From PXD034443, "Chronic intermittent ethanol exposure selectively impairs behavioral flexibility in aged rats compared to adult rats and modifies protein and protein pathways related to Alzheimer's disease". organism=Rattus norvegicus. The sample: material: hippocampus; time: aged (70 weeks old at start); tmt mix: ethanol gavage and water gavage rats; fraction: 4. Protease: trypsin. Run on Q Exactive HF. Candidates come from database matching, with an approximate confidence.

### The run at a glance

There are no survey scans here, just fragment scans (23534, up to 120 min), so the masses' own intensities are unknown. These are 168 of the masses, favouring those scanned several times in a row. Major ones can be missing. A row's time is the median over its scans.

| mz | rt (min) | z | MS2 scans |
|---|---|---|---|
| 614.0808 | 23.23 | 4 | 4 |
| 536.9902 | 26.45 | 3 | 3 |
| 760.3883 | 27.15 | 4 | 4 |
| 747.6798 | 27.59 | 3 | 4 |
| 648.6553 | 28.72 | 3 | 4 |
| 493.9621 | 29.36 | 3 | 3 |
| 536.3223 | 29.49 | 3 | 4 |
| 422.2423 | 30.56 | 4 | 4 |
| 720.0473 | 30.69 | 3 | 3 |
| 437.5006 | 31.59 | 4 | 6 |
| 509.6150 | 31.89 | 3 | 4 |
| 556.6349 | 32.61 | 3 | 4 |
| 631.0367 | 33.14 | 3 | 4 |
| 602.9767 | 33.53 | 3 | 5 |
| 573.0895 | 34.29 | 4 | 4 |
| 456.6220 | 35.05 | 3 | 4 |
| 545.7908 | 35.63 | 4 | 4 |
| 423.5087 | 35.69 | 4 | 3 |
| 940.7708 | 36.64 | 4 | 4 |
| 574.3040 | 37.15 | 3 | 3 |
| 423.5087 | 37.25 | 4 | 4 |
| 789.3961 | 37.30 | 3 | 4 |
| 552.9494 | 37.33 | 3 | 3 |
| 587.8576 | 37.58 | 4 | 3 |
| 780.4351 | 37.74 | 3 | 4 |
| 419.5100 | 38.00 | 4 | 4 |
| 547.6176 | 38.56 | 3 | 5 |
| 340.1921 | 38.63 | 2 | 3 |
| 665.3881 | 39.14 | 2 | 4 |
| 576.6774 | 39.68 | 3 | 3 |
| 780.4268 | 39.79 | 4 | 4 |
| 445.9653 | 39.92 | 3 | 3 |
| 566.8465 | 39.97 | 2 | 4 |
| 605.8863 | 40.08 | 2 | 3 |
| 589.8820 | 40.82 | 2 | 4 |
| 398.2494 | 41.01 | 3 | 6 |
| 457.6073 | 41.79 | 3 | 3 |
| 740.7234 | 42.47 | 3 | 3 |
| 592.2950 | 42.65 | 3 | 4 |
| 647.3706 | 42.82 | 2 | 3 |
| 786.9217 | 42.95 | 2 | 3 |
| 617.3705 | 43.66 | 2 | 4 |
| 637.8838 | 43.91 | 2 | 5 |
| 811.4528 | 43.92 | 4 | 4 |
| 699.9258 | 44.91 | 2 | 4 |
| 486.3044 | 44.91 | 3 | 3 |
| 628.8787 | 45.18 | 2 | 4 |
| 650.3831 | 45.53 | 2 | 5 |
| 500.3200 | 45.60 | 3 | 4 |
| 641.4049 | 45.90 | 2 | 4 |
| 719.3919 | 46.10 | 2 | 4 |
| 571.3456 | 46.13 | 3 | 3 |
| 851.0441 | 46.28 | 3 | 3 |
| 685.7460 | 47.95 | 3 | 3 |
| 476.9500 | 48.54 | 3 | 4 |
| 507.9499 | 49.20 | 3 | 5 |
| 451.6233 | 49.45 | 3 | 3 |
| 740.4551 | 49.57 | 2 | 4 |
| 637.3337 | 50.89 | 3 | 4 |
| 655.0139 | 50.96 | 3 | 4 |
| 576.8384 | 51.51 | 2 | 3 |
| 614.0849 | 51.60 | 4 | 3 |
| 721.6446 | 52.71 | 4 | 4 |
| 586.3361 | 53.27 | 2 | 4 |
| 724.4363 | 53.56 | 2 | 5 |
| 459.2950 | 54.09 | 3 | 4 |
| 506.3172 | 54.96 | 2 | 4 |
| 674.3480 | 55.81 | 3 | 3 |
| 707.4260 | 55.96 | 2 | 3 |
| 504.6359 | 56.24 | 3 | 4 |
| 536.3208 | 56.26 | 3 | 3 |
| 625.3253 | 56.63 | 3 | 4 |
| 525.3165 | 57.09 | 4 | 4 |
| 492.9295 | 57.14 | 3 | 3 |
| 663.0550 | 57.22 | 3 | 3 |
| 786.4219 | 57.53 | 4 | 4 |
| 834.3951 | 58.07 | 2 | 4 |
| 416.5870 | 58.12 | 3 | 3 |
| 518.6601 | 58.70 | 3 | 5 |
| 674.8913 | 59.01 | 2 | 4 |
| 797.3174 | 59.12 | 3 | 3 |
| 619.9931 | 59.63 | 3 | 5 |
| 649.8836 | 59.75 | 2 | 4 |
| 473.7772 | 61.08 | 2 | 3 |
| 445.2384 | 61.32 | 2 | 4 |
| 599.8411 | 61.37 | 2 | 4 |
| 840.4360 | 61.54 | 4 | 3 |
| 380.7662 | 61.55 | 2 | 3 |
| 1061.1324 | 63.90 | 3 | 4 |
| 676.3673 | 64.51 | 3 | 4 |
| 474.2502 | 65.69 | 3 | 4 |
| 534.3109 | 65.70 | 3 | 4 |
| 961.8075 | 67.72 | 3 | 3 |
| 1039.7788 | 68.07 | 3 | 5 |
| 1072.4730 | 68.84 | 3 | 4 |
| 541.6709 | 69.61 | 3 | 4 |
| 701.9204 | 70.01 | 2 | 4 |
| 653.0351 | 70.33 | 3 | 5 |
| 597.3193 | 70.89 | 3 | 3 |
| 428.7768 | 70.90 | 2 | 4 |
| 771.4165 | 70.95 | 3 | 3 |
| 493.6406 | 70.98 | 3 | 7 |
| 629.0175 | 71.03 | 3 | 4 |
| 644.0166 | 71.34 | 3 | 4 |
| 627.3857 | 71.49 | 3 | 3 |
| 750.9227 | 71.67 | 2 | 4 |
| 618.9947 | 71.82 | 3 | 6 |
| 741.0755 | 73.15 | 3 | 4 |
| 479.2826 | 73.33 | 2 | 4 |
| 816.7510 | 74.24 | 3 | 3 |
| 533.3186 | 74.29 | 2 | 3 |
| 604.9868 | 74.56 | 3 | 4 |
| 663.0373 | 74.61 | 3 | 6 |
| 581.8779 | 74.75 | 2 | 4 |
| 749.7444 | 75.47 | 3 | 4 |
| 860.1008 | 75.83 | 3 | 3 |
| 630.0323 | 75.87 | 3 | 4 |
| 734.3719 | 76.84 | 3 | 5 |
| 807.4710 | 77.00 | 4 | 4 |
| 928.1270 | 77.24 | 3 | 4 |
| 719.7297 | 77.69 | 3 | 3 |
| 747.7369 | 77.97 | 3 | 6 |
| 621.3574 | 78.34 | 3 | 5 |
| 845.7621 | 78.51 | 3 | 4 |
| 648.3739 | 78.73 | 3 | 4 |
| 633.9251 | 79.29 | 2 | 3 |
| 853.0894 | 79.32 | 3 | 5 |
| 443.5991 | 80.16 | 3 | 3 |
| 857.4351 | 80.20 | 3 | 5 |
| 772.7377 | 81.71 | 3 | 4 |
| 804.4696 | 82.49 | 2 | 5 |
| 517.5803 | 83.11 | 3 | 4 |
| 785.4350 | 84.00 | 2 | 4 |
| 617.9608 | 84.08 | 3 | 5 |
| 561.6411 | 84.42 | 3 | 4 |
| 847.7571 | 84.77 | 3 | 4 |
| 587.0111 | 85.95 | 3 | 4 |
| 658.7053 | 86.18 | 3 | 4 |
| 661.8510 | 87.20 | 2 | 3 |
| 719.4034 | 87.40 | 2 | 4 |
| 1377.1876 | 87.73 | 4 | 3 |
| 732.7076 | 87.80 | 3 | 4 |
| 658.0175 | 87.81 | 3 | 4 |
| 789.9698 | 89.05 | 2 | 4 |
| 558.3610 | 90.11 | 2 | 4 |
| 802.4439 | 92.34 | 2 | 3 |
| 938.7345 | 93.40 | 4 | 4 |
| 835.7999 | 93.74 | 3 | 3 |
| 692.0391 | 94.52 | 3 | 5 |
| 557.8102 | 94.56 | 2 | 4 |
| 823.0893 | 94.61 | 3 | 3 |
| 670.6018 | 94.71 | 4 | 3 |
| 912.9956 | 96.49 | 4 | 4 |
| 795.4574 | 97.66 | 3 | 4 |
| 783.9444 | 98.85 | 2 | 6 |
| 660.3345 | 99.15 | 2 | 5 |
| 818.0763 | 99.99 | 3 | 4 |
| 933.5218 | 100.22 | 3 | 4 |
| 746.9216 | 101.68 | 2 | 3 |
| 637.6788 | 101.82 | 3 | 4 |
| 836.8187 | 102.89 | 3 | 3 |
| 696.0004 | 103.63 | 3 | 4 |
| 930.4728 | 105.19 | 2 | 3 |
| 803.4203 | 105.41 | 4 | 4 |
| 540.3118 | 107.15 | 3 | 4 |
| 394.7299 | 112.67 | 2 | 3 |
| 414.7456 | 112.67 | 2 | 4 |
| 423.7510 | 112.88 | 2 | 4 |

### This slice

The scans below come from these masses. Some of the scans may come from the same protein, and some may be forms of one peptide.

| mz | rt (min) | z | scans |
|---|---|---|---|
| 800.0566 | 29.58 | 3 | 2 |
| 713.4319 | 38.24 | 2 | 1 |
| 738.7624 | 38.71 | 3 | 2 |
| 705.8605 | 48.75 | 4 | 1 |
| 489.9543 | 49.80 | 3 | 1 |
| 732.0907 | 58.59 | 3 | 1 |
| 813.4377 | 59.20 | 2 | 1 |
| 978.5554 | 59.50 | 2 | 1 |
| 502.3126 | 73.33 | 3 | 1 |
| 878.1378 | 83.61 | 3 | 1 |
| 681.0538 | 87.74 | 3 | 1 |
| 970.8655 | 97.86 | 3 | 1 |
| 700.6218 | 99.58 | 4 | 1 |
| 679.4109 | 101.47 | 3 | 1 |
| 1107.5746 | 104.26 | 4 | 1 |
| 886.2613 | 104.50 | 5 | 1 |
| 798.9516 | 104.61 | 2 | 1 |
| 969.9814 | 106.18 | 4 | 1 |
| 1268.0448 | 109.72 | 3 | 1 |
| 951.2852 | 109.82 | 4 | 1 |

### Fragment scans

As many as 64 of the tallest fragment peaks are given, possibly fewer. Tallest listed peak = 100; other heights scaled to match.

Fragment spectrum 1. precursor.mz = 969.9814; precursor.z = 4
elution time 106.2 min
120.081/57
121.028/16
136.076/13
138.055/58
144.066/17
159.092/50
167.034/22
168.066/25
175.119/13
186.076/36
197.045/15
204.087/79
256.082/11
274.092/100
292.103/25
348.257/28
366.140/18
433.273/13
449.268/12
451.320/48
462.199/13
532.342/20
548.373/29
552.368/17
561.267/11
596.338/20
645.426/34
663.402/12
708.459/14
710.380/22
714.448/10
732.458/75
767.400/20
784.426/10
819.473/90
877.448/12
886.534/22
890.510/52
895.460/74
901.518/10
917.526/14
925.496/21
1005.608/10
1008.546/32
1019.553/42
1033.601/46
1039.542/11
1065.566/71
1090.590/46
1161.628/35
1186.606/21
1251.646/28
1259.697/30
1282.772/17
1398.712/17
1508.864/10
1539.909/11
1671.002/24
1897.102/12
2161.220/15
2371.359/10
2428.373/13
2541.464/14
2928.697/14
Fragment assignments: [(175.119, "y1+ +R"), (819.473, "y7+"), (890.510, "y8+ +A"), (1019.553, "y9+ +E"), (1090.590, "y10+ +A"), (1161.628, "y11+ +A"), (449.268, "b2+ +[+304.2071]-GS"), (596.338, "b3+ +F"), (710.380, "b4+ +N"), (767.400, "b5+ +G"), (895.460, "b6+ +Q"), (1008.546, "b7+ +I"), (1065.566, "b8+ +G"), (1251.646, "b9+ +W"), (1398.712, "b10+ +F"), (877.448, "b6-H2O+"), (462.199, "int(PSNY)"), (561.267, "int(PSNYV)"), (120.081, "imm(F)"), (136.076, "imm(Y)"), (159.092, "imm(W)")]
Best match: [+304.2071]-GSFNGQIGWFPSNYVLEEADEAAAEAPSFLSLR
How sure: probable
Protein: Cytoplasmic protein (Nck2, A6INR5)

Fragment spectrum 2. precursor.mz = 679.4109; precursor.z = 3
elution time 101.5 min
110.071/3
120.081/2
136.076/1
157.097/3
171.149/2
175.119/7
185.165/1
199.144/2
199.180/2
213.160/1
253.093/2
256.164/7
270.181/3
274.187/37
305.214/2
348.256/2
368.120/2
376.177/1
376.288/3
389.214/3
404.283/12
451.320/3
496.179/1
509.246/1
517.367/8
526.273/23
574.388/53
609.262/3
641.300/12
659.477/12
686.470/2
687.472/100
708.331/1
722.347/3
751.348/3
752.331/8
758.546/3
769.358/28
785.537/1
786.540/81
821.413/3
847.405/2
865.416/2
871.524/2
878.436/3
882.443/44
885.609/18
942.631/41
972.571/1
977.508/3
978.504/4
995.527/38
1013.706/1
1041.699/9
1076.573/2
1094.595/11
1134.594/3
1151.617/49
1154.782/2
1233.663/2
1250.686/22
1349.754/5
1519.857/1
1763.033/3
Fragment assignments: [(175.119, "y1+ +R"), (274.187, "y2+ +V"), (389.214, "y3+ +D"), (526.273, "y4+ +H"), (641.300, "y5+ +D"), (769.358, "y6+ +Q"), (882.443, "y7+ +L"), (995.527, "y8+ +L"), (1094.595, "y9+ +V"), (1151.617, "y10+ +G"), (1250.686, "y11+ +V"), (1349.754, "y12+ +V"), (1519.857, "y14+ +GI"), (404.283, "b1+ +[+304.2071]-V"), (517.367, "b2+ +L"), (574.388, "b3+ +G"), (687.472, "b4+ +I"), (786.540, "b5+ +V"), (885.609, "b6+ +V"), (942.631, "b7+ +G"), (1041.699, "b8+ +V"), (1154.782, "b9+ +L"), (1763.033, "b14+"), (509.246, "y4-NH3+"), (751.348, "y6-H2O+"), (752.331, "y6-NH3+"), (376.177, "y6-H2O++"), (865.416, "y7-NH3+"), (977.508, "y8-H2O+"), (978.504, "y8-NH3+"), (1134.594, "y10-NH3+"), (1233.663, "y11-NH3+"), (376.288, "a1+"), (659.477, "a4+"), (758.546, "a5+"), (1013.706, "a8+"), (157.097, "int(VG)"), (171.149, "int(VV-CO)"), (185.165, "int(IV-CO)"), (199.144, "int(VV)"), (213.160, "int(IV)"), (253.093, "int(DH)"), (256.164, "int(VVG)"), (270.181, "int(GIV)"), (368.120, "int(DHD)"), (496.179, "int(QDHD)"), (110.071, "imm(H)"), (305.214, "intact tag")]
Best match: [+304.2071]-VLGIVVGVLLQDHDVR
How sure: secure
Protein: CCR4-NOT transcription complex, subunit 1 (Cnot1, G3V7M0)

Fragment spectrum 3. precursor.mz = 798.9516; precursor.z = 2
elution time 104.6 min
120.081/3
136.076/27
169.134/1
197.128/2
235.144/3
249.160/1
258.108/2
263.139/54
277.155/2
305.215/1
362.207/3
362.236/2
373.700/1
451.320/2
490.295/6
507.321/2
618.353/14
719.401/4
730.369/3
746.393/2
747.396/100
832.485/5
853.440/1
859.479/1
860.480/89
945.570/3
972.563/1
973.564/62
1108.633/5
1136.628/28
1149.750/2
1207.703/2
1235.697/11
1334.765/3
Fragment assignments: [(263.139, "y2+ +PF"), (362.207, "y3+ +V"), (362.236, "b1+ +[+304.2071]-G"), (490.295, "b2+ +Q"), (618.353, "b3+ +Q"), (747.396, "b4+ +E"), (860.480, "b5+ +L"), (973.564, "b6+ +L"), (1136.628, "b7+ +Y"), (1235.697, "b8+ +V"), (1334.765, "b9+ +V"), (730.369, "b4-NH3+"), (719.401, "a4+"), (832.485, "a5+"), (945.570, "a6+"), (1108.633, "a7+"), (1207.703, "a8+"), (169.134, "int(VP-CO)"), (197.128, "int(VP)"), (249.160, "int(LY-CO)"), (258.108, "int(QE)"), (277.155, "int(LY)"), (120.081, "imm(F)"), (136.076, "imm(Y)"), (305.215, "intact tag")]
Best match: [+304.2071]-GQQELLYVVPF
How sure: secure
Protein: CCR4-NOT transcription complex, subunit 1 (Cnot1, G3V7M0)

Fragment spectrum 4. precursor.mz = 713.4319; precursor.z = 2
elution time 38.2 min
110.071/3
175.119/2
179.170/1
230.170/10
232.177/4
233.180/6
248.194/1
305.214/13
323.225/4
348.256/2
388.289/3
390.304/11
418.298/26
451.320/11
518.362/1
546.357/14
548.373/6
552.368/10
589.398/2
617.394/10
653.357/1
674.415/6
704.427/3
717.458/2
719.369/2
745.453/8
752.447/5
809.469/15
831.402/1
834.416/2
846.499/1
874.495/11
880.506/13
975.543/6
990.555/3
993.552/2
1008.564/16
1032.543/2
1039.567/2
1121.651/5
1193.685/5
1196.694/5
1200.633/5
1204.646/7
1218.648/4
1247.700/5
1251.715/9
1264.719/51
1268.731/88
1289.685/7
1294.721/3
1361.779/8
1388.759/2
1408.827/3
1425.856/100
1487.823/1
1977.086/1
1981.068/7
Fragment assignments: [(451.320, "y1+ +K[+304.2071]"), (552.368, "y2+ +T"), (752.447, "y4+ +AE"), (809.469, "y5+ +G"), (880.506, "y6+ +A"), (1008.564, "y7+ +Q"), (418.298, "b1+ +[+304.2071]-I"), (546.357, "b2+ +Q"), (617.394, "b3+ +A"), (674.415, "b4+ +G"), (745.453, "b5+ +A"), (874.495, "b6+ +E"), (975.543, "b7+ +T"), (990.555, "y7-H2O+"), (390.304, "a1+"), (518.362, "a2+"), (589.398, "a3+"), (717.458, "a5+"), (846.499, "a6+"), (704.427, "parent-H2O++"), (1425.856, "parent+"), (305.214, "intact tag")]
Best match: [+304.2071]-IQAGAETK[+304.2071]
How sure: secure
Protein: Melanoma-associated antigen D1 (Maged2, A0A0G2K8U1)

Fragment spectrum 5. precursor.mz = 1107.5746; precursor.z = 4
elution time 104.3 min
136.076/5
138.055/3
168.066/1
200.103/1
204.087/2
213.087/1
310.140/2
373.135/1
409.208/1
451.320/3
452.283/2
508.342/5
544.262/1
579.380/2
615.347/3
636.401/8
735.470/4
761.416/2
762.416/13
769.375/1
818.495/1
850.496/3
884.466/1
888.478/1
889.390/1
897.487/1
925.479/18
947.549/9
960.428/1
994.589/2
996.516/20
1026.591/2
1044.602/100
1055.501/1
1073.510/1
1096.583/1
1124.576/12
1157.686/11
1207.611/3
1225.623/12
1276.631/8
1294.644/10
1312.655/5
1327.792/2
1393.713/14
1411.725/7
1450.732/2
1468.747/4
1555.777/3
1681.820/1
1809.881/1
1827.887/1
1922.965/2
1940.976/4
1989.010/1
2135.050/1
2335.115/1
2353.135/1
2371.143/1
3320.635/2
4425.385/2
Fragment assignments: [(451.320, "y1+ +K[+304.2071]"), (508.342, "y2+ +G"), (579.380, "y3+ +A"), (636.401, "y4+ +G"), (735.470, "y5+ +V"), (850.496, "y6+ +D"), (947.549, "y7+ +P"), (1044.602, "y8+ +P"), (1157.686, "y9+ +L"), (1327.792, "y11+ +GI"), (452.283, "b1+ +[+304.2071]-F"), (615.347, "b2+ +Y"), (762.416, "b3+ +F"), (925.479, "b4+ +Y"), (996.516, "b5+ +A"), (1124.576, "b6+ +Q"), (1225.623, "b7+ +T"), (1312.655, "b8+ +S"), (1411.725, "b9+ +V"), (1468.747, "b10+ +G"), (1555.777, "b11+ +S"), (1827.887, "b14+ +GSQ"), (1940.976, "b15+ +I"), (2371.143, "b19+"), (1026.591, "y8-H2O+"), (1207.611, "b7-H2O+"), (1294.644, "b8-H2O+"), (1393.713, "b9-H2O+"), (1450.732, "b10-H2O+"), (1681.820, "b13-H2O+"), (1809.881, "b14-H2O+"), (1922.965, "b15-H2O+"), (2353.135, "b19-H2O+"), (897.487, "a4+"), (1096.583, "a6+"), (200.103, "int(AQ)"), (213.087, "int(PD)"), (310.140, "int(PPD)"), (373.135, "int(DEAG)"), (409.208, "int(PPDV)"), (136.076, "imm(Y)")]
Best match: [+304.2071]-FYFYAQTSVGSGSQITEEAITTVDEAGILPPDVGAGK[+304.2071]
How sure: secure
Protein: a variant or close relative of Neuronal cell adhesion molecule (Nrcam, P97686)

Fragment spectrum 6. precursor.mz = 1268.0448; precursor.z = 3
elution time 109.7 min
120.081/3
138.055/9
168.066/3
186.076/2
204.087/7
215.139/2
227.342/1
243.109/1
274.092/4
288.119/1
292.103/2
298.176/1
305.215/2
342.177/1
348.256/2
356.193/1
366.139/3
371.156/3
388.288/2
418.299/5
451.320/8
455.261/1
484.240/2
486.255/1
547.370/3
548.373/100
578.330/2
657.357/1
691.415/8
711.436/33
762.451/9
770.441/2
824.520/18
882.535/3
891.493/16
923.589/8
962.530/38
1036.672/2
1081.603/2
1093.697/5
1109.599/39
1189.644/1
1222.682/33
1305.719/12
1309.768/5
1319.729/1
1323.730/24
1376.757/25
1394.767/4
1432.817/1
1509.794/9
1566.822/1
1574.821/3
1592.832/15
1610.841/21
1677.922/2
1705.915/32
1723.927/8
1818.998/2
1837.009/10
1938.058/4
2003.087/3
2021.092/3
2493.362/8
Fragment assignments: [(451.320, "y1+ +K[+304.2071]"), (548.373, "y2+ +P"), (711.436, "y3+ +Y"), (824.520, "y4+ +L"), (923.589, "y5+ +V"), (1036.672, "y6+ +L"), (1093.697, "y7+ +G"), (1309.768, "y9+ +SE"), (418.299, "b1+ +[+304.2071]-I"), (578.330, "b2+ +C[+57.0215]"), (691.415, "b3+ +L"), (762.451, "b4+ +A"), (891.493, "b5+ +E"), (962.530, "b6+ +A"), (1109.599, "b7+ +F"), (1222.682, "b8+ +L"), (1323.730, "b9+ +T"), (1394.767, "b10+ +A"), (1509.794, "b11+ +D"), (1610.841, "b12+ +T"), (1723.927, "b13+ +I"), (1837.009, "b14+ +L"), (1938.058, "b15+ +T"), (2493.362, "b20+"), (1305.719, "b9-H2O+"), (1376.757, "b10-H2O+"), (1592.832, "b12-H2O+"), (1705.915, "b13-H2O+"), (1818.998, "b14-H2O+"), (2021.092, "b16-H2O+"), (1081.603, "a7+"), (215.139, "int(LT)"), (243.109, "int(QN)"), (288.119, "int(TAD)"), (342.177, "int(QNV)"), (356.193, "int(LQN)"), (455.261, "int(LQNV)"), (120.081, "imm(F)"), (305.215, "intact tag")]
Best match: [+304.2071]-IC[+57.0215]LAEAFLTADTILTTLQNVSEGLVLYPK[+304.2071]
How sure: secure
Protein: Adenylosuccinate lyase (Adsl, A6HSY1)

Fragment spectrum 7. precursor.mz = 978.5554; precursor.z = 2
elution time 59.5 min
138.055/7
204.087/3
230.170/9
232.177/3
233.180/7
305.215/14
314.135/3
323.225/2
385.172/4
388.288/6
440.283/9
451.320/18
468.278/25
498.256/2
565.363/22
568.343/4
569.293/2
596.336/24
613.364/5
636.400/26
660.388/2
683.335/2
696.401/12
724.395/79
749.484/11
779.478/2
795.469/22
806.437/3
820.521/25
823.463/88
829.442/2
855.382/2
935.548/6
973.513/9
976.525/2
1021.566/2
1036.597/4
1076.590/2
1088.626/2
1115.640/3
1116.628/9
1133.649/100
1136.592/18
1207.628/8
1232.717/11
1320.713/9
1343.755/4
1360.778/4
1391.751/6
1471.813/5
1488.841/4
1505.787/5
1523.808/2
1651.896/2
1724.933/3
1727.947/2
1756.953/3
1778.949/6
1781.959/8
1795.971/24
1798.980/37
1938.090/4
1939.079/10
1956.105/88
Fragment assignments: [(451.320, "y1+ +K[+304.2071]"), (565.363, "y2+ +N"), (636.400, "y3+ +A"), (749.484, "y4+ +L"), (820.521, "y5+ +A"), (935.548, "y6+ +D"), (1036.597, "y7+ +T"), (1133.649, "y8+ +P"), (1232.717, "y9+ +V"), (1360.778, "y10+ +Q"), (1488.841, "y11+ +Q"), (468.278, "b1+ +[+304.2071]-Y"), (596.336, "b2+ +Q"), (724.395, "b3+ +Q"), (823.463, "b4+ +V"), (1021.566, "b6+ +PT"), (1136.592, "b7+ +D"), (1207.628, "b8+ +A"), (1320.713, "b9+ +L"), (1391.751, "b10+ +A"), (1505.787, "b11+ +N"), (1115.640, "y8-H2O+"), (1116.628, "y8-NH3+"), (1343.755, "y10-NH3+"), (1471.813, "y11-NH3+"), (806.437, "b4-NH3+"), (440.283, "a1+"), (568.343, "a2+"), (696.401, "a3+"), (795.469, "a4+"), (1956.105, "parent+"), (314.135, "int(PTD)"), (385.172, "int(PTDA)"), (498.256, "int(PTDAL)"), (569.293, "int(PTDALA)"), (305.215, "intact tag")]
Best match: [+304.2071]-YQQVPTDALANK[+304.2071]
How sure: secure
Protein: La ribonucleoprotein 1, translational regulator (Larp1, A0A8I6GJC3)

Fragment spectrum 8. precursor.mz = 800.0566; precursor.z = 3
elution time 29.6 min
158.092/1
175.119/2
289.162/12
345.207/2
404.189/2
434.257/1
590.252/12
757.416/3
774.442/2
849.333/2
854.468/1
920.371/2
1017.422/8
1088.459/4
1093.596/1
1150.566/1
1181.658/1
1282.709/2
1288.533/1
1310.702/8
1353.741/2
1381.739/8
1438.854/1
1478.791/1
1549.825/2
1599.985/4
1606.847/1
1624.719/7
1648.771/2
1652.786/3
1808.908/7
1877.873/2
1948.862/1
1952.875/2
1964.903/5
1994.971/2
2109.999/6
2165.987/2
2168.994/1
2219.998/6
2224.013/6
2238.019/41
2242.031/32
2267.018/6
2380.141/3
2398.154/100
Fragment assignments: [(175.119, "y1+ +R"), (289.162, "y3+ +GG"), (404.189, "y4+ +D"), (590.252, "y6+ +GE"), (849.333, "y9+ +GSD"), (920.371, "y10+ +A"), (1017.422, "y11+ +P"), (1088.459, "y12+ +A"), (1288.533, "y14+ +AE"), (1624.719, "y18+"), (1877.873, "y20+ +PR"), (1964.903, "y21+ +S"), (434.257, "b1+ +[+304.2071]-E"), (774.442, "b4+ +SPR"), (1181.658, "b9+"), (1310.702, "b10+ +E"), (1381.739, "b11+ +A"), (1478.791, "b12+ +P"), (1549.825, "b13+ +A"), (1606.847, "b14+ +G"), (1808.908, "b16+ +SD"), (1994.971, "b18+ +GE"), (2109.999, "b19+ +D"), (158.092, "y1-NH3+"), (757.416, "b4-NH3+"), (854.468, "b5-NH3+"), (1093.596, "b8-NH3+"), (1282.709, "a10+"), (1353.741, "a11+"), (2398.154, "parent+")]
Best match: [+304.2071]-ESPRPPAAAEAPAGSDGEDGGR
How sure: secure
Protein: La ribonucleoprotein 1, translational regulator (Larp1, A0A8I6GJC3)

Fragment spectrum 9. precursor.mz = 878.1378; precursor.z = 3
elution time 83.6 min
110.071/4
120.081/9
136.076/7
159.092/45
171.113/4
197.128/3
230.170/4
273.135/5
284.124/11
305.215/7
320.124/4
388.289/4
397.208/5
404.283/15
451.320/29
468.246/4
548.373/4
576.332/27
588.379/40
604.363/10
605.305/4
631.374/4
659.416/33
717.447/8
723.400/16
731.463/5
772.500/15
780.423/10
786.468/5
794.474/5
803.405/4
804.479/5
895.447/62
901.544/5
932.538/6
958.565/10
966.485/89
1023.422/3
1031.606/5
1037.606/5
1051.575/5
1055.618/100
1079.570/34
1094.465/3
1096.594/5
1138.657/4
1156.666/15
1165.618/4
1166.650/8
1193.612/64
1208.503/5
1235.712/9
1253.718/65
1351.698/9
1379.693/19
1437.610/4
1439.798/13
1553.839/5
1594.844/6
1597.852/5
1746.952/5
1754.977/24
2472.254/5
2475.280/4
Fragment assignments: [(451.320, "y1+ +K[+304.2071]"), (588.379, "y2+ +H"), (659.416, "y3+ +A"), (772.500, "y4+ +I"), (901.544, "y5+ +E"), (958.565, "y6+ +G"), (1055.618, "y7+ +P"), (1156.666, "y8+ +T"), (1253.718, "y9+ +P"), (1439.798, "y10+ +W"), (1553.839, "y11+ +N"), (404.283, "b1+ +[+304.2071]-V"), (576.332, "b3+ +GD"), (723.400, "b4+ +F"), (780.423, "b5+ +G"), (895.447, "b6+ +D"), (966.485, "b7+ +A"), (1079.570, "b8+ +I"), (1193.612, "b9+ +N"), (1379.693, "b10+ +W"), (1037.606, "y7-H2O+"), (1138.657, "y8-H2O+"), (1235.712, "y9-H2O+"), (1051.575, "a8+"), (1165.618, "a9+"), (1351.698, "a10+"), (284.124, "int(PGE)"), (320.124, "int(GDF)"), (397.208, "int(PGEI)"), (468.246, "int(PGEIA)"), (605.305, "int(PGEIAH)"), (110.071, "imm(H)"), (120.081, "imm(F)"), (159.092, "imm(W)"), (305.215, "intact tag")]
Best match: [+304.2071]-VGDFGDAINWPTPGEIAHK[+304.2071]
How sure: secure
Protein: La ribonucleoprotein 1, translational regulator (Larp1, A0A8I6GJC3)

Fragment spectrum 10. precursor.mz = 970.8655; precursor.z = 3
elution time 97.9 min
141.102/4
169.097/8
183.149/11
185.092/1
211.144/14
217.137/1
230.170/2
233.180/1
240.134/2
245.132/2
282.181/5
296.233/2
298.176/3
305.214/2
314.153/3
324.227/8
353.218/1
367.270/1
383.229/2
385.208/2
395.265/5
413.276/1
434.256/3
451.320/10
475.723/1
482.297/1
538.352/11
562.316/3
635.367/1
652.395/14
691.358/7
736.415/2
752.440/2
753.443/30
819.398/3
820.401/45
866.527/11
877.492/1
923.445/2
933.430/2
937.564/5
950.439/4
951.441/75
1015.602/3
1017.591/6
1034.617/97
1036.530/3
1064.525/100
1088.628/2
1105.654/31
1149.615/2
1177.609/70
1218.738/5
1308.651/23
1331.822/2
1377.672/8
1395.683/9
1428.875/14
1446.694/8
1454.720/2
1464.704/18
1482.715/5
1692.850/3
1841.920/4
Fragment assignments: [(451.320, "y1+ +K[+304.2071]"), (538.352, "y2+ +S"), (652.395, "y3+ +N"), (753.443, "y4+ +T"), (866.527, "y5+ +I"), (937.564, "y6+ +A"), (1034.617, "y7+ +P"), (1105.654, "y8+ +A"), (1218.738, "y9+ +I"), (1331.822, "y10+ +L"), (1428.875, "y11+ +P"), (434.256, "b1+ +[+304.2071]-E"), (562.316, "b2+ +Q"), (691.358, "b3+ +E"), (820.401, "b4+ +E"), (951.441, "b5+ +M"), (1064.525, "b6+ +L"), (1177.609, "b7+ +L"), (1308.651, "b8+ +M"), (1395.683, "b9+ +S"), (1482.715, "b10+ +S"), (1692.850, "b12+ +PL"), (635.367, "y3-NH3+"), (736.415, "y4-NH3+"), (1017.591, "y7-NH3+"), (1088.628, "y8-NH3+"), (933.430, "b5-H2O+"), (1377.672, "b9-H2O+"), (1464.704, "b10-H2O+"), (923.445, "a5+"), (1036.530, "a6+"), (1149.615, "a7+"), (1454.720, "a10+"), (141.102, "int(AP-CO)"), (169.097, "int(AP)"), (183.149, "int(PL-CO)"), (185.092, "int(SP)"), (211.144, "int(PL)"), (217.137, "int(ML-CO)"), (240.134, "int(APA)"), (245.132, "int(ML)"), (282.181, "int(IAP)"), (298.176, "int(SPL)"), (324.227, "int(PLI)"), (353.218, "int(IAPA)"), (383.229, "int(PAIT)"), (385.208, "int(SSPL)"), (395.265, "int(PLIA)"), (305.214, "intact tag")]
Best match: [+304.2071]-EQEEMLLMSSPLIAPAITNSK[+304.2071]
How sure: secure
Protein: G protein-activated inward rectifier potassium channel 1 (Kcnj3, P63251)

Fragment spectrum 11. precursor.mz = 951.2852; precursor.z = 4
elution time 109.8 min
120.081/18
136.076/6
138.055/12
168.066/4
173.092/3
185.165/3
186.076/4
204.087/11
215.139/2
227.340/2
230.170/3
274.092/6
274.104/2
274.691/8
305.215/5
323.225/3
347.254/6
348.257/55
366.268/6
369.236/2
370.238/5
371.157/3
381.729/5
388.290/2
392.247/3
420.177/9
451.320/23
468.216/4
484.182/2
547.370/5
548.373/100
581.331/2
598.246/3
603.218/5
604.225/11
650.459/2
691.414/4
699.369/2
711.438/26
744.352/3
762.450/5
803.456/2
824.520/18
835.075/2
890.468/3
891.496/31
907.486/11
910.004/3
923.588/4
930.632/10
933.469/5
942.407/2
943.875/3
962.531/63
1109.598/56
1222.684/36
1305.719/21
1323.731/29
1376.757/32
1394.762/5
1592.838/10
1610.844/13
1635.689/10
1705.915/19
The same neutral mass as scan 6, in a different charge state and at about the same time. Recurring here: scan 6's b9+, b10+, b12+, y1+, y2+, y3+, y4+ and y5+.
Fragment assignments: [(451.320, "y1+ +K[+304.2071]"), (548.373, "y2+ +P"), (274.691, "y2++"), (711.438, "y3+ +Y"), (824.520, "y4+ +L"), (923.588, "y5+ +V"), (691.414, "b3+ +[+304.2071]-IC[+57.0215]L"), (762.450, "b4+ +A"), (891.496, "b5+ +E"), (962.531, "b6+ +A"), (1109.598, "b7+ +F"), (1222.684, "b8+ +L"), (1323.731, "b9+ +T"), (1394.762, "b10+ +A"), (1610.844, "b12+ +DT"), (1305.719, "b9-H2O+"), (1376.757, "b10-H2O+"), (1592.838, "b12-H2O+"), (1705.915, "b13-H2O+"), (173.092, "int(TA)"), (215.139, "int(LT)"), (274.104, "int(SEG)"), (120.081, "imm(F)"), (136.076, "imm(Y)"), (305.215, "intact tag")]
Best match: [+304.2071]-IC[+57.0215]LAEAFLTADTILTTLQNVSEGLVLYPK[+304.2071]
How sure: secure
Protein: Adenylosuccinate lyase (Adsl, A6HSY1)

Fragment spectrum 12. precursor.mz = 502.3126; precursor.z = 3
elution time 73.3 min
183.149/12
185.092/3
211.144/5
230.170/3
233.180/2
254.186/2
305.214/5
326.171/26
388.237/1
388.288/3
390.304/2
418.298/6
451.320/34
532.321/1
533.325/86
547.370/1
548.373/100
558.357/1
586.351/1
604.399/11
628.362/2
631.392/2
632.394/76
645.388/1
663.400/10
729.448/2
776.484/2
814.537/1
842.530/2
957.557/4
Fragment assignments: [(451.320, "y1+ +K[+304.2071]"), (548.373, "y2+ +P"), (663.400, "y3+ +D"), (776.484, "y4+ +L"), (418.298, "b1+ +[+304.2071]-L"), (533.325, "b2+ +D"), (632.394, "b3+ +V"), (729.448, "b4+ +P"), (842.530, "b5+ +L"), (957.557, "b6+ +D"), (645.388, "y3-H2O+"), (390.304, "a1+"), (604.399, "a3+"), (814.537, "a5+"), (183.149, "int(PL-CO)"), (211.144, "int(PL)"), (326.171, "int(PLD)"), (305.214, "intact tag")]
Best match: [+304.2071]-LDVPLDPK[+304.2071]
How sure: secure
Protein: Neuronal cell adhesion molecule (Nrcam, P97686)

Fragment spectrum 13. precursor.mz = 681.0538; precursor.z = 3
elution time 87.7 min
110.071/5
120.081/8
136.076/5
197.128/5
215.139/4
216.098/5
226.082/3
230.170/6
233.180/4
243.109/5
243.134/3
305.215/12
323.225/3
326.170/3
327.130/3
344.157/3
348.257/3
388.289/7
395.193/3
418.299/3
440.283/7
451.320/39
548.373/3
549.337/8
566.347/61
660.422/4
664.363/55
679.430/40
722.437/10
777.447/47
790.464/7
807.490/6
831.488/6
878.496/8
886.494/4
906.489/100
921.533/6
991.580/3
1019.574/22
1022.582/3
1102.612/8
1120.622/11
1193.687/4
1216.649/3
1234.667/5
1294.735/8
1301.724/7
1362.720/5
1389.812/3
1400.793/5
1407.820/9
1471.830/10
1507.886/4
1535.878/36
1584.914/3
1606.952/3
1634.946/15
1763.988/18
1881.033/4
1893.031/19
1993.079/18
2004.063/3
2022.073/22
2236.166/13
Fragment assignments: [(451.320, "y1+ +K[+304.2071]"), (566.347, "y2+ +D"), (679.430, "y3+ +L"), (807.490, "y4+ +Q"), (921.533, "y5+ +N"), (1022.582, "y6+ +T"), (549.337, "b2+ +[+304.2071]-PF"), (664.363, "b3+ +D"), (777.447, "b4+ +L"), (906.489, "b5+ +E"), (1019.574, "b6+ +L"), (1120.622, "b7+ +T"), (1234.667, "b8+ +N"), (1362.720, "b9+ +Q"), (790.464, "y4-NH3+"), (1102.612, "b7-H2O+"), (1216.649, "b8-H2O+"), (878.496, "a5+"), (991.580, "a6+"), (197.128, "int(LT-H2O)"), (215.139, "int(LT)"), (216.098, "int(TN)"), (243.109, "int(NQ)"), (243.134, "int(LE)"), (344.157, "int(TNQ)"), (120.081, "imm(F)"), (305.215, "intact tag")]
Best match: [+304.2071]-PFDLELTNQLDK[+304.2071]
How sure: secure
Protein: Neuronal cell adhesion molecule (Nrcam, P97686)

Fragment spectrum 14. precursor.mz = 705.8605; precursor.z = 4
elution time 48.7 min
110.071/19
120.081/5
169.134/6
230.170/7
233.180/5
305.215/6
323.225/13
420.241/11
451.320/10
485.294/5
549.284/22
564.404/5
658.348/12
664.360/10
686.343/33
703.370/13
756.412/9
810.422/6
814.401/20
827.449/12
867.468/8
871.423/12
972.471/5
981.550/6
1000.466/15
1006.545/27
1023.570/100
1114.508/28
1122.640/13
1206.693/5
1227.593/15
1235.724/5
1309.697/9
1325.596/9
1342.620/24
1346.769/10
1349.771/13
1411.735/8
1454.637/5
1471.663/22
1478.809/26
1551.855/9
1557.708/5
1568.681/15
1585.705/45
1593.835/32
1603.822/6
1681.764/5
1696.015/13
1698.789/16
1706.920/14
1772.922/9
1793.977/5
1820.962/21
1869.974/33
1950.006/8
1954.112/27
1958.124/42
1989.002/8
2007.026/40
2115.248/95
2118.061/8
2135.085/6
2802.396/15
Fragment assignments: [(485.294, "y4+"), (756.412, "y7+ +AAE"), (827.449, "y8+ +A"), (1023.570, "y10+ +PV"), (1122.640, "y11+ +V"), (1235.724, "y12+ +L"), (1349.771, "y13+ +N"), (1478.809, "y14+ +E"), (1593.835, "y15+ +D"), (1706.920, "y16+ +L"), (1820.962, "y17+ +N"), (1950.006, "y18+ +E"), (2007.026, "y19+ +G"), (2135.085, "y20+ +Q"), (549.284, "b2+ +[+304.2071]-ED"), (686.343, "b3+ +H"), (814.401, "b4+ +Q"), (871.423, "b5+ +G"), (1000.466, "b6+ +E"), (1114.508, "b7+ +N"), (1227.593, "b8+ +L"), (1342.620, "b9+ +D"), (1471.663, "b10+ +E"), (1585.705, "b11+ +N"), (1698.789, "b12+ +L"), (810.422, "y8-NH3+"), (1006.545, "y10-NH3+"), (1989.002, "y19-H2O+"), (1325.596, "b9-NH3+"), (1454.637, "b10-NH3+"), (1568.681, "b11-NH3+"), (1681.764, "b12-NH3+"), (2118.061, "b17-H2O+"), (658.348, "a3+"), (972.471, "a6+"), (1557.708, "a11+"), (110.071, "imm(H)"), (305.215, "intact tag")]
Best match: [+304.2071]-EDHQGENLDENLVPVAAAEGRPR
How sure: probable
Protein: E3 ubiquitin-protein ligase AMFR (Amfr, A0A0G2K437)

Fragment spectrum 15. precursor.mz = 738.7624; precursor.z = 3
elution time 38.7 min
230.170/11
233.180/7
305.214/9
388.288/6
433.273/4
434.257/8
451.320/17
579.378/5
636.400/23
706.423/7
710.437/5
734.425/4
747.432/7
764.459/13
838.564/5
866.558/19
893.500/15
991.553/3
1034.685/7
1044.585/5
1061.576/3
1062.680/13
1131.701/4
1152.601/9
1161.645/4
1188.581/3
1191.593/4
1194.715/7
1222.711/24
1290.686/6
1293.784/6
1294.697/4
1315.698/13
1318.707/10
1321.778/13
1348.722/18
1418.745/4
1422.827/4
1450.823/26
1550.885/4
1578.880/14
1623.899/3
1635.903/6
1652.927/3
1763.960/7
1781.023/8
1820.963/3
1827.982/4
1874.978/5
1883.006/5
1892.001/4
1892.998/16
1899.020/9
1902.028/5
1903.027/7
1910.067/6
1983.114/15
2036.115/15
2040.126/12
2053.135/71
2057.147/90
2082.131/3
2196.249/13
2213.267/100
Fragment assignments: [(451.320, "y1+ +K[+304.2071]"), (579.378, "y2+ +Q"), (636.400, "y3+ +G"), (764.459, "y4+ +Q"), (893.500, "y5+ +E"), (1152.601, "y7+ +C[+57.0215]V"), (1348.722, "y9+ +PV"), (1781.023, "y10+ +K[+304.2071]"), (434.257, "b1+ +[+304.2071]-E"), (866.558, "b2+ +K[+304.2071]"), (1062.680, "b4+ +PV"), (1222.711, "b5+ +C[+57.0215]"), (1321.778, "b6+ +V"), (1450.823, "b7+ +E"), (1578.880, "b8+ +Q"), (1635.903, "b9+ +G"), (1763.960, "b10+ +Q"), (747.432, "y4-NH3+"), (838.564, "a2+"), (1034.685, "a4+"), (1194.715, "a5+"), (1293.784, "a6+"), (1422.827, "a7+"), (1550.885, "a8+"), (305.214, "intact tag")]
Best match: [+304.2071]-EK[+304.2071]PVC[+57.0215]VEQGQK[+304.2071]
How sure: secure
Protein: Rho-related GTP-binding protein RhoQ (Rhoq, Q9JJL4)

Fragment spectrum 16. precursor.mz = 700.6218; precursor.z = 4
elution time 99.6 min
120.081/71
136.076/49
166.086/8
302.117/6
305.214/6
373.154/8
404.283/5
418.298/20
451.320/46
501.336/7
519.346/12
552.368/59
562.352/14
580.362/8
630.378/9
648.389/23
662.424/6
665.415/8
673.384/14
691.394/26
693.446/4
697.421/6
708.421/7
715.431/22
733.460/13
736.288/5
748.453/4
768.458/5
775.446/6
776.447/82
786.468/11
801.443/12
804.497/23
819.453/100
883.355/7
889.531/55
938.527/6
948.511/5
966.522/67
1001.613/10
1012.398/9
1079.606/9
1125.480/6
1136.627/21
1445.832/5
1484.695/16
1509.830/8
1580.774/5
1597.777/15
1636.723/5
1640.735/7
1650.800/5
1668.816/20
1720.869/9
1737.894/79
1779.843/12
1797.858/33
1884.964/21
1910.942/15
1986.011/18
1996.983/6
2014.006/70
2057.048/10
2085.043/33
Fragment assignments: [(451.320, "y1+ +K[+304.2071]"), (552.368, "y2+ +T"), (715.431, "y3+ +Y"), (786.468, "y4+ +A"), (1484.695, "y10+"), (1597.777, "y11+ +I"), (1668.816, "y12+ +A"), (1797.858, "y13+ +E"), (1910.942, "y14+ +I"), (418.298, "b1+ +[+304.2071]-I"), (519.346, "b2+ +T"), (648.389, "b3+ +E"), (776.447, "b4+ +Q"), (889.531, "b5+ +L"), (1737.894, "b13+"), (1884.964, "b14+ +F"), (2014.006, "b15+ +E"), (2085.043, "b16+ +A"), (697.421, "y3-H2O+"), (768.458, "y4-H2O+"), (1650.800, "y12-H2O+"), (1779.843, "y13-H2O+"), (501.336, "b2-H2O+"), (630.378, "b3-H2O+"), (1720.869, "b13-NH3+"), (1996.983, "b15-NH3+"), (748.453, "a4+"), (1986.011, "a15+"), (2057.048, "a16+"), (120.081, "imm(F)"), (136.076, "imm(Y)"), (305.214, "intact tag")]
Best match: [+304.2071]-ITEQLIEAINNGDFEAYTK[+304.2071], carrying a sodium ion in place of a proton (+21.982 Da) at an undetermined site
How sure: probable
Protein: Calcium/calmodulin-dependent protein kinase type II subunit gamma (Camk2g, P11730)

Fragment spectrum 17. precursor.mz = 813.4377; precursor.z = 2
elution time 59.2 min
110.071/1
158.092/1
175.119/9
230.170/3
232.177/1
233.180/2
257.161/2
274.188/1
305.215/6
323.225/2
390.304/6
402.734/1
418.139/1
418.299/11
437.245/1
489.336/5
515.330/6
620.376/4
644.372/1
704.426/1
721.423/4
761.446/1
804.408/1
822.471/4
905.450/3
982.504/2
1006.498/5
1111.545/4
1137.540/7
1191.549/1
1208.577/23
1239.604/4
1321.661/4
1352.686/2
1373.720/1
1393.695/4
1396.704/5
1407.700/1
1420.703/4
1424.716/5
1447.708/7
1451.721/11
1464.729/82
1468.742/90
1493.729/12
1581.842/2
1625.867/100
Fragment assignments: [(175.119, "y1+ +R"), (274.188, "y2+ +V"), (515.330, "y4+ +QI"), (644.372, "y5+ +E"), (804.408, "y6+ +C[+57.0215]"), (905.450, "y7+ +T"), (1006.498, "y8+ +T"), (1137.540, "y9+ +M"), (1208.577, "y10+ +A"), (418.299, "b1+ +[+304.2071]-I"), (489.336, "b2+ +A"), (620.376, "b3+ +M"), (721.423, "b4+ +T"), (822.471, "b5+ +T"), (982.504, "b6+ +C[+57.0215]"), (1111.545, "b7+ +E"), (1239.604, "b8+ +Q"), (1352.686, "b9+ +I"), (158.092, "y1-NH3+"), (257.161, "y2-NH3+"), (1191.549, "y10-NH3+"), (390.304, "a1+"), (1625.867, "parent+"), (418.139, "int(C[+57.0215]EQ)"), (305.215, "intact tag")]
Best match: [+304.2071]-IAMTTC[+57.0215]EQIVR
How sure: secure
Protein: CCR4-NOT transcription complex, subunit 1 (Cnot1, G3V7M0)

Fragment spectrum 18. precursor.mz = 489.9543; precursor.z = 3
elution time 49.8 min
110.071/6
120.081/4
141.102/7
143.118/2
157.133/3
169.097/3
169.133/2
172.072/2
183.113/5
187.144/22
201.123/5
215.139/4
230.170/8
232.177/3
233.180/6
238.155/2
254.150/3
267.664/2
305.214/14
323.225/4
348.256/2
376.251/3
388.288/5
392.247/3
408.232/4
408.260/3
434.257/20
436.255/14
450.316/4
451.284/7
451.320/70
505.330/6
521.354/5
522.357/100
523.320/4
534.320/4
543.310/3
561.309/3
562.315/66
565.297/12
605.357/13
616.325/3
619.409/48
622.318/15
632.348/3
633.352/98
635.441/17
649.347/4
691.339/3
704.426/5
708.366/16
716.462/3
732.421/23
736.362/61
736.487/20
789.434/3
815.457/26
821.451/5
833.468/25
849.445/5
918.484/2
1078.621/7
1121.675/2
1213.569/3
Fragment assignments: [(451.320, "y1+ +K[+304.2071]"), (522.357, "y2+ +A"), (619.409, "y3+ +P"), (436.255, "b1+ +[+304.2071]-M"), (565.297, "b2+ +E"), (622.318, "b3+ +G"), (736.362, "b4+ +N"), (849.445, "b5+ +L"), (505.330, "y2-NH3+"), (408.260, "a1+"), (708.366, "a4+"), (821.451, "a5+"), (305.214, "intact tag")]
Best match: [+304.2071]-MEGNLPAK[+304.2071]
How sure: secure
Protein: G protein-activated inward rectifier potassium channel 1 (Kcnj3, P63251)

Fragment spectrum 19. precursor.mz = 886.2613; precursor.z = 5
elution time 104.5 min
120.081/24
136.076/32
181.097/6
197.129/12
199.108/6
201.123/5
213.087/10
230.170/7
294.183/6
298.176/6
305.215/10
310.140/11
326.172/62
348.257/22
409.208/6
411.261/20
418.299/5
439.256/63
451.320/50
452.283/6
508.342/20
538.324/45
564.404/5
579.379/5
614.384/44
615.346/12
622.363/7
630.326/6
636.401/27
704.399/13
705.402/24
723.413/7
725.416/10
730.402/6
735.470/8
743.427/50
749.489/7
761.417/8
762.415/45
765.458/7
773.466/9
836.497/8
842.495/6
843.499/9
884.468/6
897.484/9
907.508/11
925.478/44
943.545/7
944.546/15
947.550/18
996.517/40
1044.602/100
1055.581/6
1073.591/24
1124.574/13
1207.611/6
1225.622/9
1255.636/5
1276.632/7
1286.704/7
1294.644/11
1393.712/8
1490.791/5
Same neutral mass as scan 5, in a different charge state and at about the same time. Recurring here: scan 5's b7+, y1+, y2+, y3+, y4+, y5+, y7+ and y8+.
Fragment assignments: [(451.320, "y1+ +K[+304.2071]"), (508.342, "y2+ +G"), (579.379, "y3+ +A"), (636.401, "y4+ +G"), (735.470, "y5+ +V"), (947.550, "y7+ +PD"), (1044.602, "y8+ +P"), (452.283, "b1+ +[+304.2071]-F"), (615.346, "b2+ +Y"), (762.415, "b3+ +F"), (925.478, "b4+ +Y"), (996.517, "b5+ +A"), (1124.574, "b6+ +Q"), (1225.622, "b7+ +T"), (1055.581, "y19-H2O++"), (1207.611, "b7-H2O+"), (1294.644, "b8-H2O+"), (1393.712, "b9-H2O+"), (897.484, "a4+"), (201.123, "int(TV)"), (213.087, "int(PD)"), (310.140, "int(PPD)"), (409.208, "int(PPDV)"), (120.081, "imm(F)"), (136.076, "imm(Y)"), (305.215, "intact tag")]
Best match: [+304.2071]-FYFYAQTSVGSGSQITEEAITTVDEAGILPPDVGAGK[+304.2071]
How sure: probable
Protein: a variant or close relative of Neuronal cell adhesion molecule (Nrcam, P97686)

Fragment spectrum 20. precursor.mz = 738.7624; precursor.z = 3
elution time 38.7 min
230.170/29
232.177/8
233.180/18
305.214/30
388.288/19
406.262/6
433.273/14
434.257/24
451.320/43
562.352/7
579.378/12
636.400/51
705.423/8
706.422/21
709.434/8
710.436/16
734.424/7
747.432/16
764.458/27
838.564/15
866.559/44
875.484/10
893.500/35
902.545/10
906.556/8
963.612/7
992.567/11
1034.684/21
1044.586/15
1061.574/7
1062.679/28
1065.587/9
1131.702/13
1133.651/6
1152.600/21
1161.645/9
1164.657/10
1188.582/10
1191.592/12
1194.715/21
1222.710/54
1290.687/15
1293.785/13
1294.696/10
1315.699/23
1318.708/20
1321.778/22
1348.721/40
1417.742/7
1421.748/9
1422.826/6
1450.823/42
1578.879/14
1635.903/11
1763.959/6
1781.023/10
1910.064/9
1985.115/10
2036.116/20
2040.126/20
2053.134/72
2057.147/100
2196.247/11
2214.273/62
Same precursor as scan 15 and at about the same time. The peaks in common include scan 15's y1+, y2+, y3+, y4+, y5+, y7+, y9+ and y10+.
Fragment assignments: [(451.320, "y1+ +K[+304.2071]"), (579.378, "y2+ +Q"), (636.400, "y3+ +G"), (764.458, "y4+ +Q"), (893.500, "y5+ +E"), (992.567, "y6+ +V"), (1152.600, "y7+ +C[+57.0215]"), (1348.721, "y9+ +PV"), (1781.023, "y10+ +K[+304.2071]"), (434.257, "b1+ +[+304.2071]-E"), (866.559, "b2+ +K[+304.2071]"), (963.612, "b3+ +P"), (1062.679, "b4+ +V"), (1222.710, "b5+ +C[+57.0215]"), (1321.778, "b6+ +V"), (1450.823, "b7+ +E"), (1578.879, "b8+ +Q"), (1635.903, "b9+ +G"), (1763.959, "b10+ +Q"), (562.352, "y2-NH3+"), (747.432, "y4-NH3+"), (875.484, "y5-H2O+"), (406.262, "a1+"), (838.564, "a2+"), (1034.684, "a4+"), (1194.715, "a5+"), (1293.785, "a6+"), (1422.826, "a7+"), (2214.273, "parent+"), (305.214, "intact tag")]
Best match: [+304.2071]-EK[+304.2071]PVC[+57.0215]VEQGQK[+304.2071]
How sure: secure
Protein: Rho-related GTP-binding protein RhoQ (Rhoq, Q9JJL4)

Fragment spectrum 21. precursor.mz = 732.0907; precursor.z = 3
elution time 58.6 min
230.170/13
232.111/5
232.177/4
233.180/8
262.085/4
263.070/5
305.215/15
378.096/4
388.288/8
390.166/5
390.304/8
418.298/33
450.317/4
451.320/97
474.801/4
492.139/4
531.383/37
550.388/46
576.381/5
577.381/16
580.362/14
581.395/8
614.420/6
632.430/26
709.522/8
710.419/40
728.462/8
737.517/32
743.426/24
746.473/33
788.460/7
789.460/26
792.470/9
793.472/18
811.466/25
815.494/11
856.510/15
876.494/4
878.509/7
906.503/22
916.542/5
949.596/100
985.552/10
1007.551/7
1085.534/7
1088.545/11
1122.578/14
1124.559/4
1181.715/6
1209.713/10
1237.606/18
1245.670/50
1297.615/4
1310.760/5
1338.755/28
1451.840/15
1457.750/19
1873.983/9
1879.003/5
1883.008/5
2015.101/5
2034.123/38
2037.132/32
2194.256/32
Fragment assignments: [(451.320, "y1+ +K[+304.2071]"), (580.362, "y2+ +E"), (743.426, "y3+ +Y"), (856.510, "y4+ +L"), (985.552, "y5+ +E"), (1245.670, "y7+ +PY"), (1457.750, "y9+ +PD"), (737.517, "b1+ +[+304.2071]-K[+304.2071]"), (949.596, "b3+ +PD"), (1209.713, "b5+ +PY"), (1338.755, "b6+ +E"), (1451.840, "b7+ +L"), (709.522, "a1+"), (1181.715, "a5+"), (1310.760, "a6+"), (2194.256, "parent+"), (390.166, "int(PYE)"), (305.215, "intact tag")]
Best match: [+304.2071]-K[+304.2071]PDPYELYEK[+304.2071]
How sure: secure
Protein: Membrane-associated guanylate kinase, WW and PDZ domain-containing protein 2 (Magi2, O88382)

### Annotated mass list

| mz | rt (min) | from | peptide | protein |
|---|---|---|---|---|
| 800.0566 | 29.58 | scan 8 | [+304.2071]-ESPRPPAAAEAPAGSDGEDGGR | Larp1 |
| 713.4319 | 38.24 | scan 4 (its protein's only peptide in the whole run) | [+304.2071]-IQAGAETK[+304.2071] | Maged2 (rests on one peptide) |
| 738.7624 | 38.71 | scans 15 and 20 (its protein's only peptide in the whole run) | [+304.2071]-EK[+304.2071]PVC[+57.0215]VEQGQK[+304.2071] | Rhoq (rests on one peptide) |
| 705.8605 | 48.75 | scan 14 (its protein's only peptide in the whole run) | [+304.2071]-EDHQGENLDENLVPVAAAEGRPR | Amfr (rests on one peptide) |
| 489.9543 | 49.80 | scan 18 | [+304.2071]-MEGNLPAK[+304.2071] | Kcnj3 |
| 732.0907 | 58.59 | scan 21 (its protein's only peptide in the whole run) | [+304.2071]-K[+304.2071]PDPYELYEK[+304.2071] | Magi2 (rests on one peptide) |
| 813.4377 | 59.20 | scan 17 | [+304.2071]-IAMTTC[+57.0215]EQIVR | Cnot1 |
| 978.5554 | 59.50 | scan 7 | [+304.2071]-YQQVPTDALANK[+304.2071] | Larp1 |
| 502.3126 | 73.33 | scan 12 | [+304.2071]-LDVPLDPK[+304.2071] | Nrcam |
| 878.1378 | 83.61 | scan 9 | [+304.2071]-VGDFGDAINWPTPGEIAHK[+304.2071] | Larp1 |
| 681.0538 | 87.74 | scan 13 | [+304.2071]-PFDLELTNQLDK[+304.2071] | Nrcam |
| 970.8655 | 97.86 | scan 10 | [+304.2071]-EQEEMLLMSSPLIAPAITNSK[+304.2071] | Kcnj3 |
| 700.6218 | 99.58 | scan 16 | [+304.2071]-ITEQLIEAINNGDFEAYTK[+304.2071], carrying a sodium ion in place of a proton (+21.982 Da) at an undetermined site | Camk2g |
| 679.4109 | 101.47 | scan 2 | [+304.2071]-VLGIVVGVLLQDHDVR | Cnot1 |
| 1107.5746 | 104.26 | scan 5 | [+304.2071]-FYFYAQTSVGSGSQITEEAITTVDEAGILPPDVGAGK[+304.2071] | a variant or close relative of Nrcam |
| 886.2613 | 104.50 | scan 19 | [+304.2071]-FYFYAQTSVGSGSQITEEAITTVDEAGILPPDVGAGK[+304.2071] | a variant or close relative of Nrcam |
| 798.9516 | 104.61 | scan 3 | [+304.2071]-GQQELLYVVPF | Cnot1 |
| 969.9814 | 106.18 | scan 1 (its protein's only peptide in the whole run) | [+304.2071]-GSFNGQIGWFPSNYVLEEADEAAAEAPSFLSLR | Nck2 (rests on one peptide) |
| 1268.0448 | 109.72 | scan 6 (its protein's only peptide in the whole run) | [+304.2071]-IC[+57.0215]LAEAFLTADTILTTLQNVSEGLVLYPK[+304.2071] | Adsl (rests on one peptide) |
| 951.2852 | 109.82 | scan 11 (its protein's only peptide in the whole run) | [+304.2071]-IC[+57.0215]LAEAFLTADTILTTLQNVSEGLVLYPK[+304.2071] | Adsl (rests on one peptide) |

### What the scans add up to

- Scans 2, 3 and 17: 3 peptides of CCR4-NOT transcription complex, subunit 1 (Cnot1, G3V7M0). These scans cover residues 1228-1238, 1415-1425 and 1966-1981 of its 2376 residues.
- Scans 5, 12, 13 and 19: 3 peptides of Neuronal cell adhesion molecule (Nrcam, P97686) or of its close relatives.
- Scans 7, 8 and 9: 3 peptides of La ribonucleoprotein 1, translational regulator (Larp1, A0A8I6GJC3). These scans cover residues 198-219, 272-290 and 851-862 of its 1204 residues.
- Scans 10 and 18: 2 peptides of G protein-activated inward rectifier potassium channel 1 (Kcnj3, P63251). These scans cover residues 360-380 and 484-491 of its 501 residues.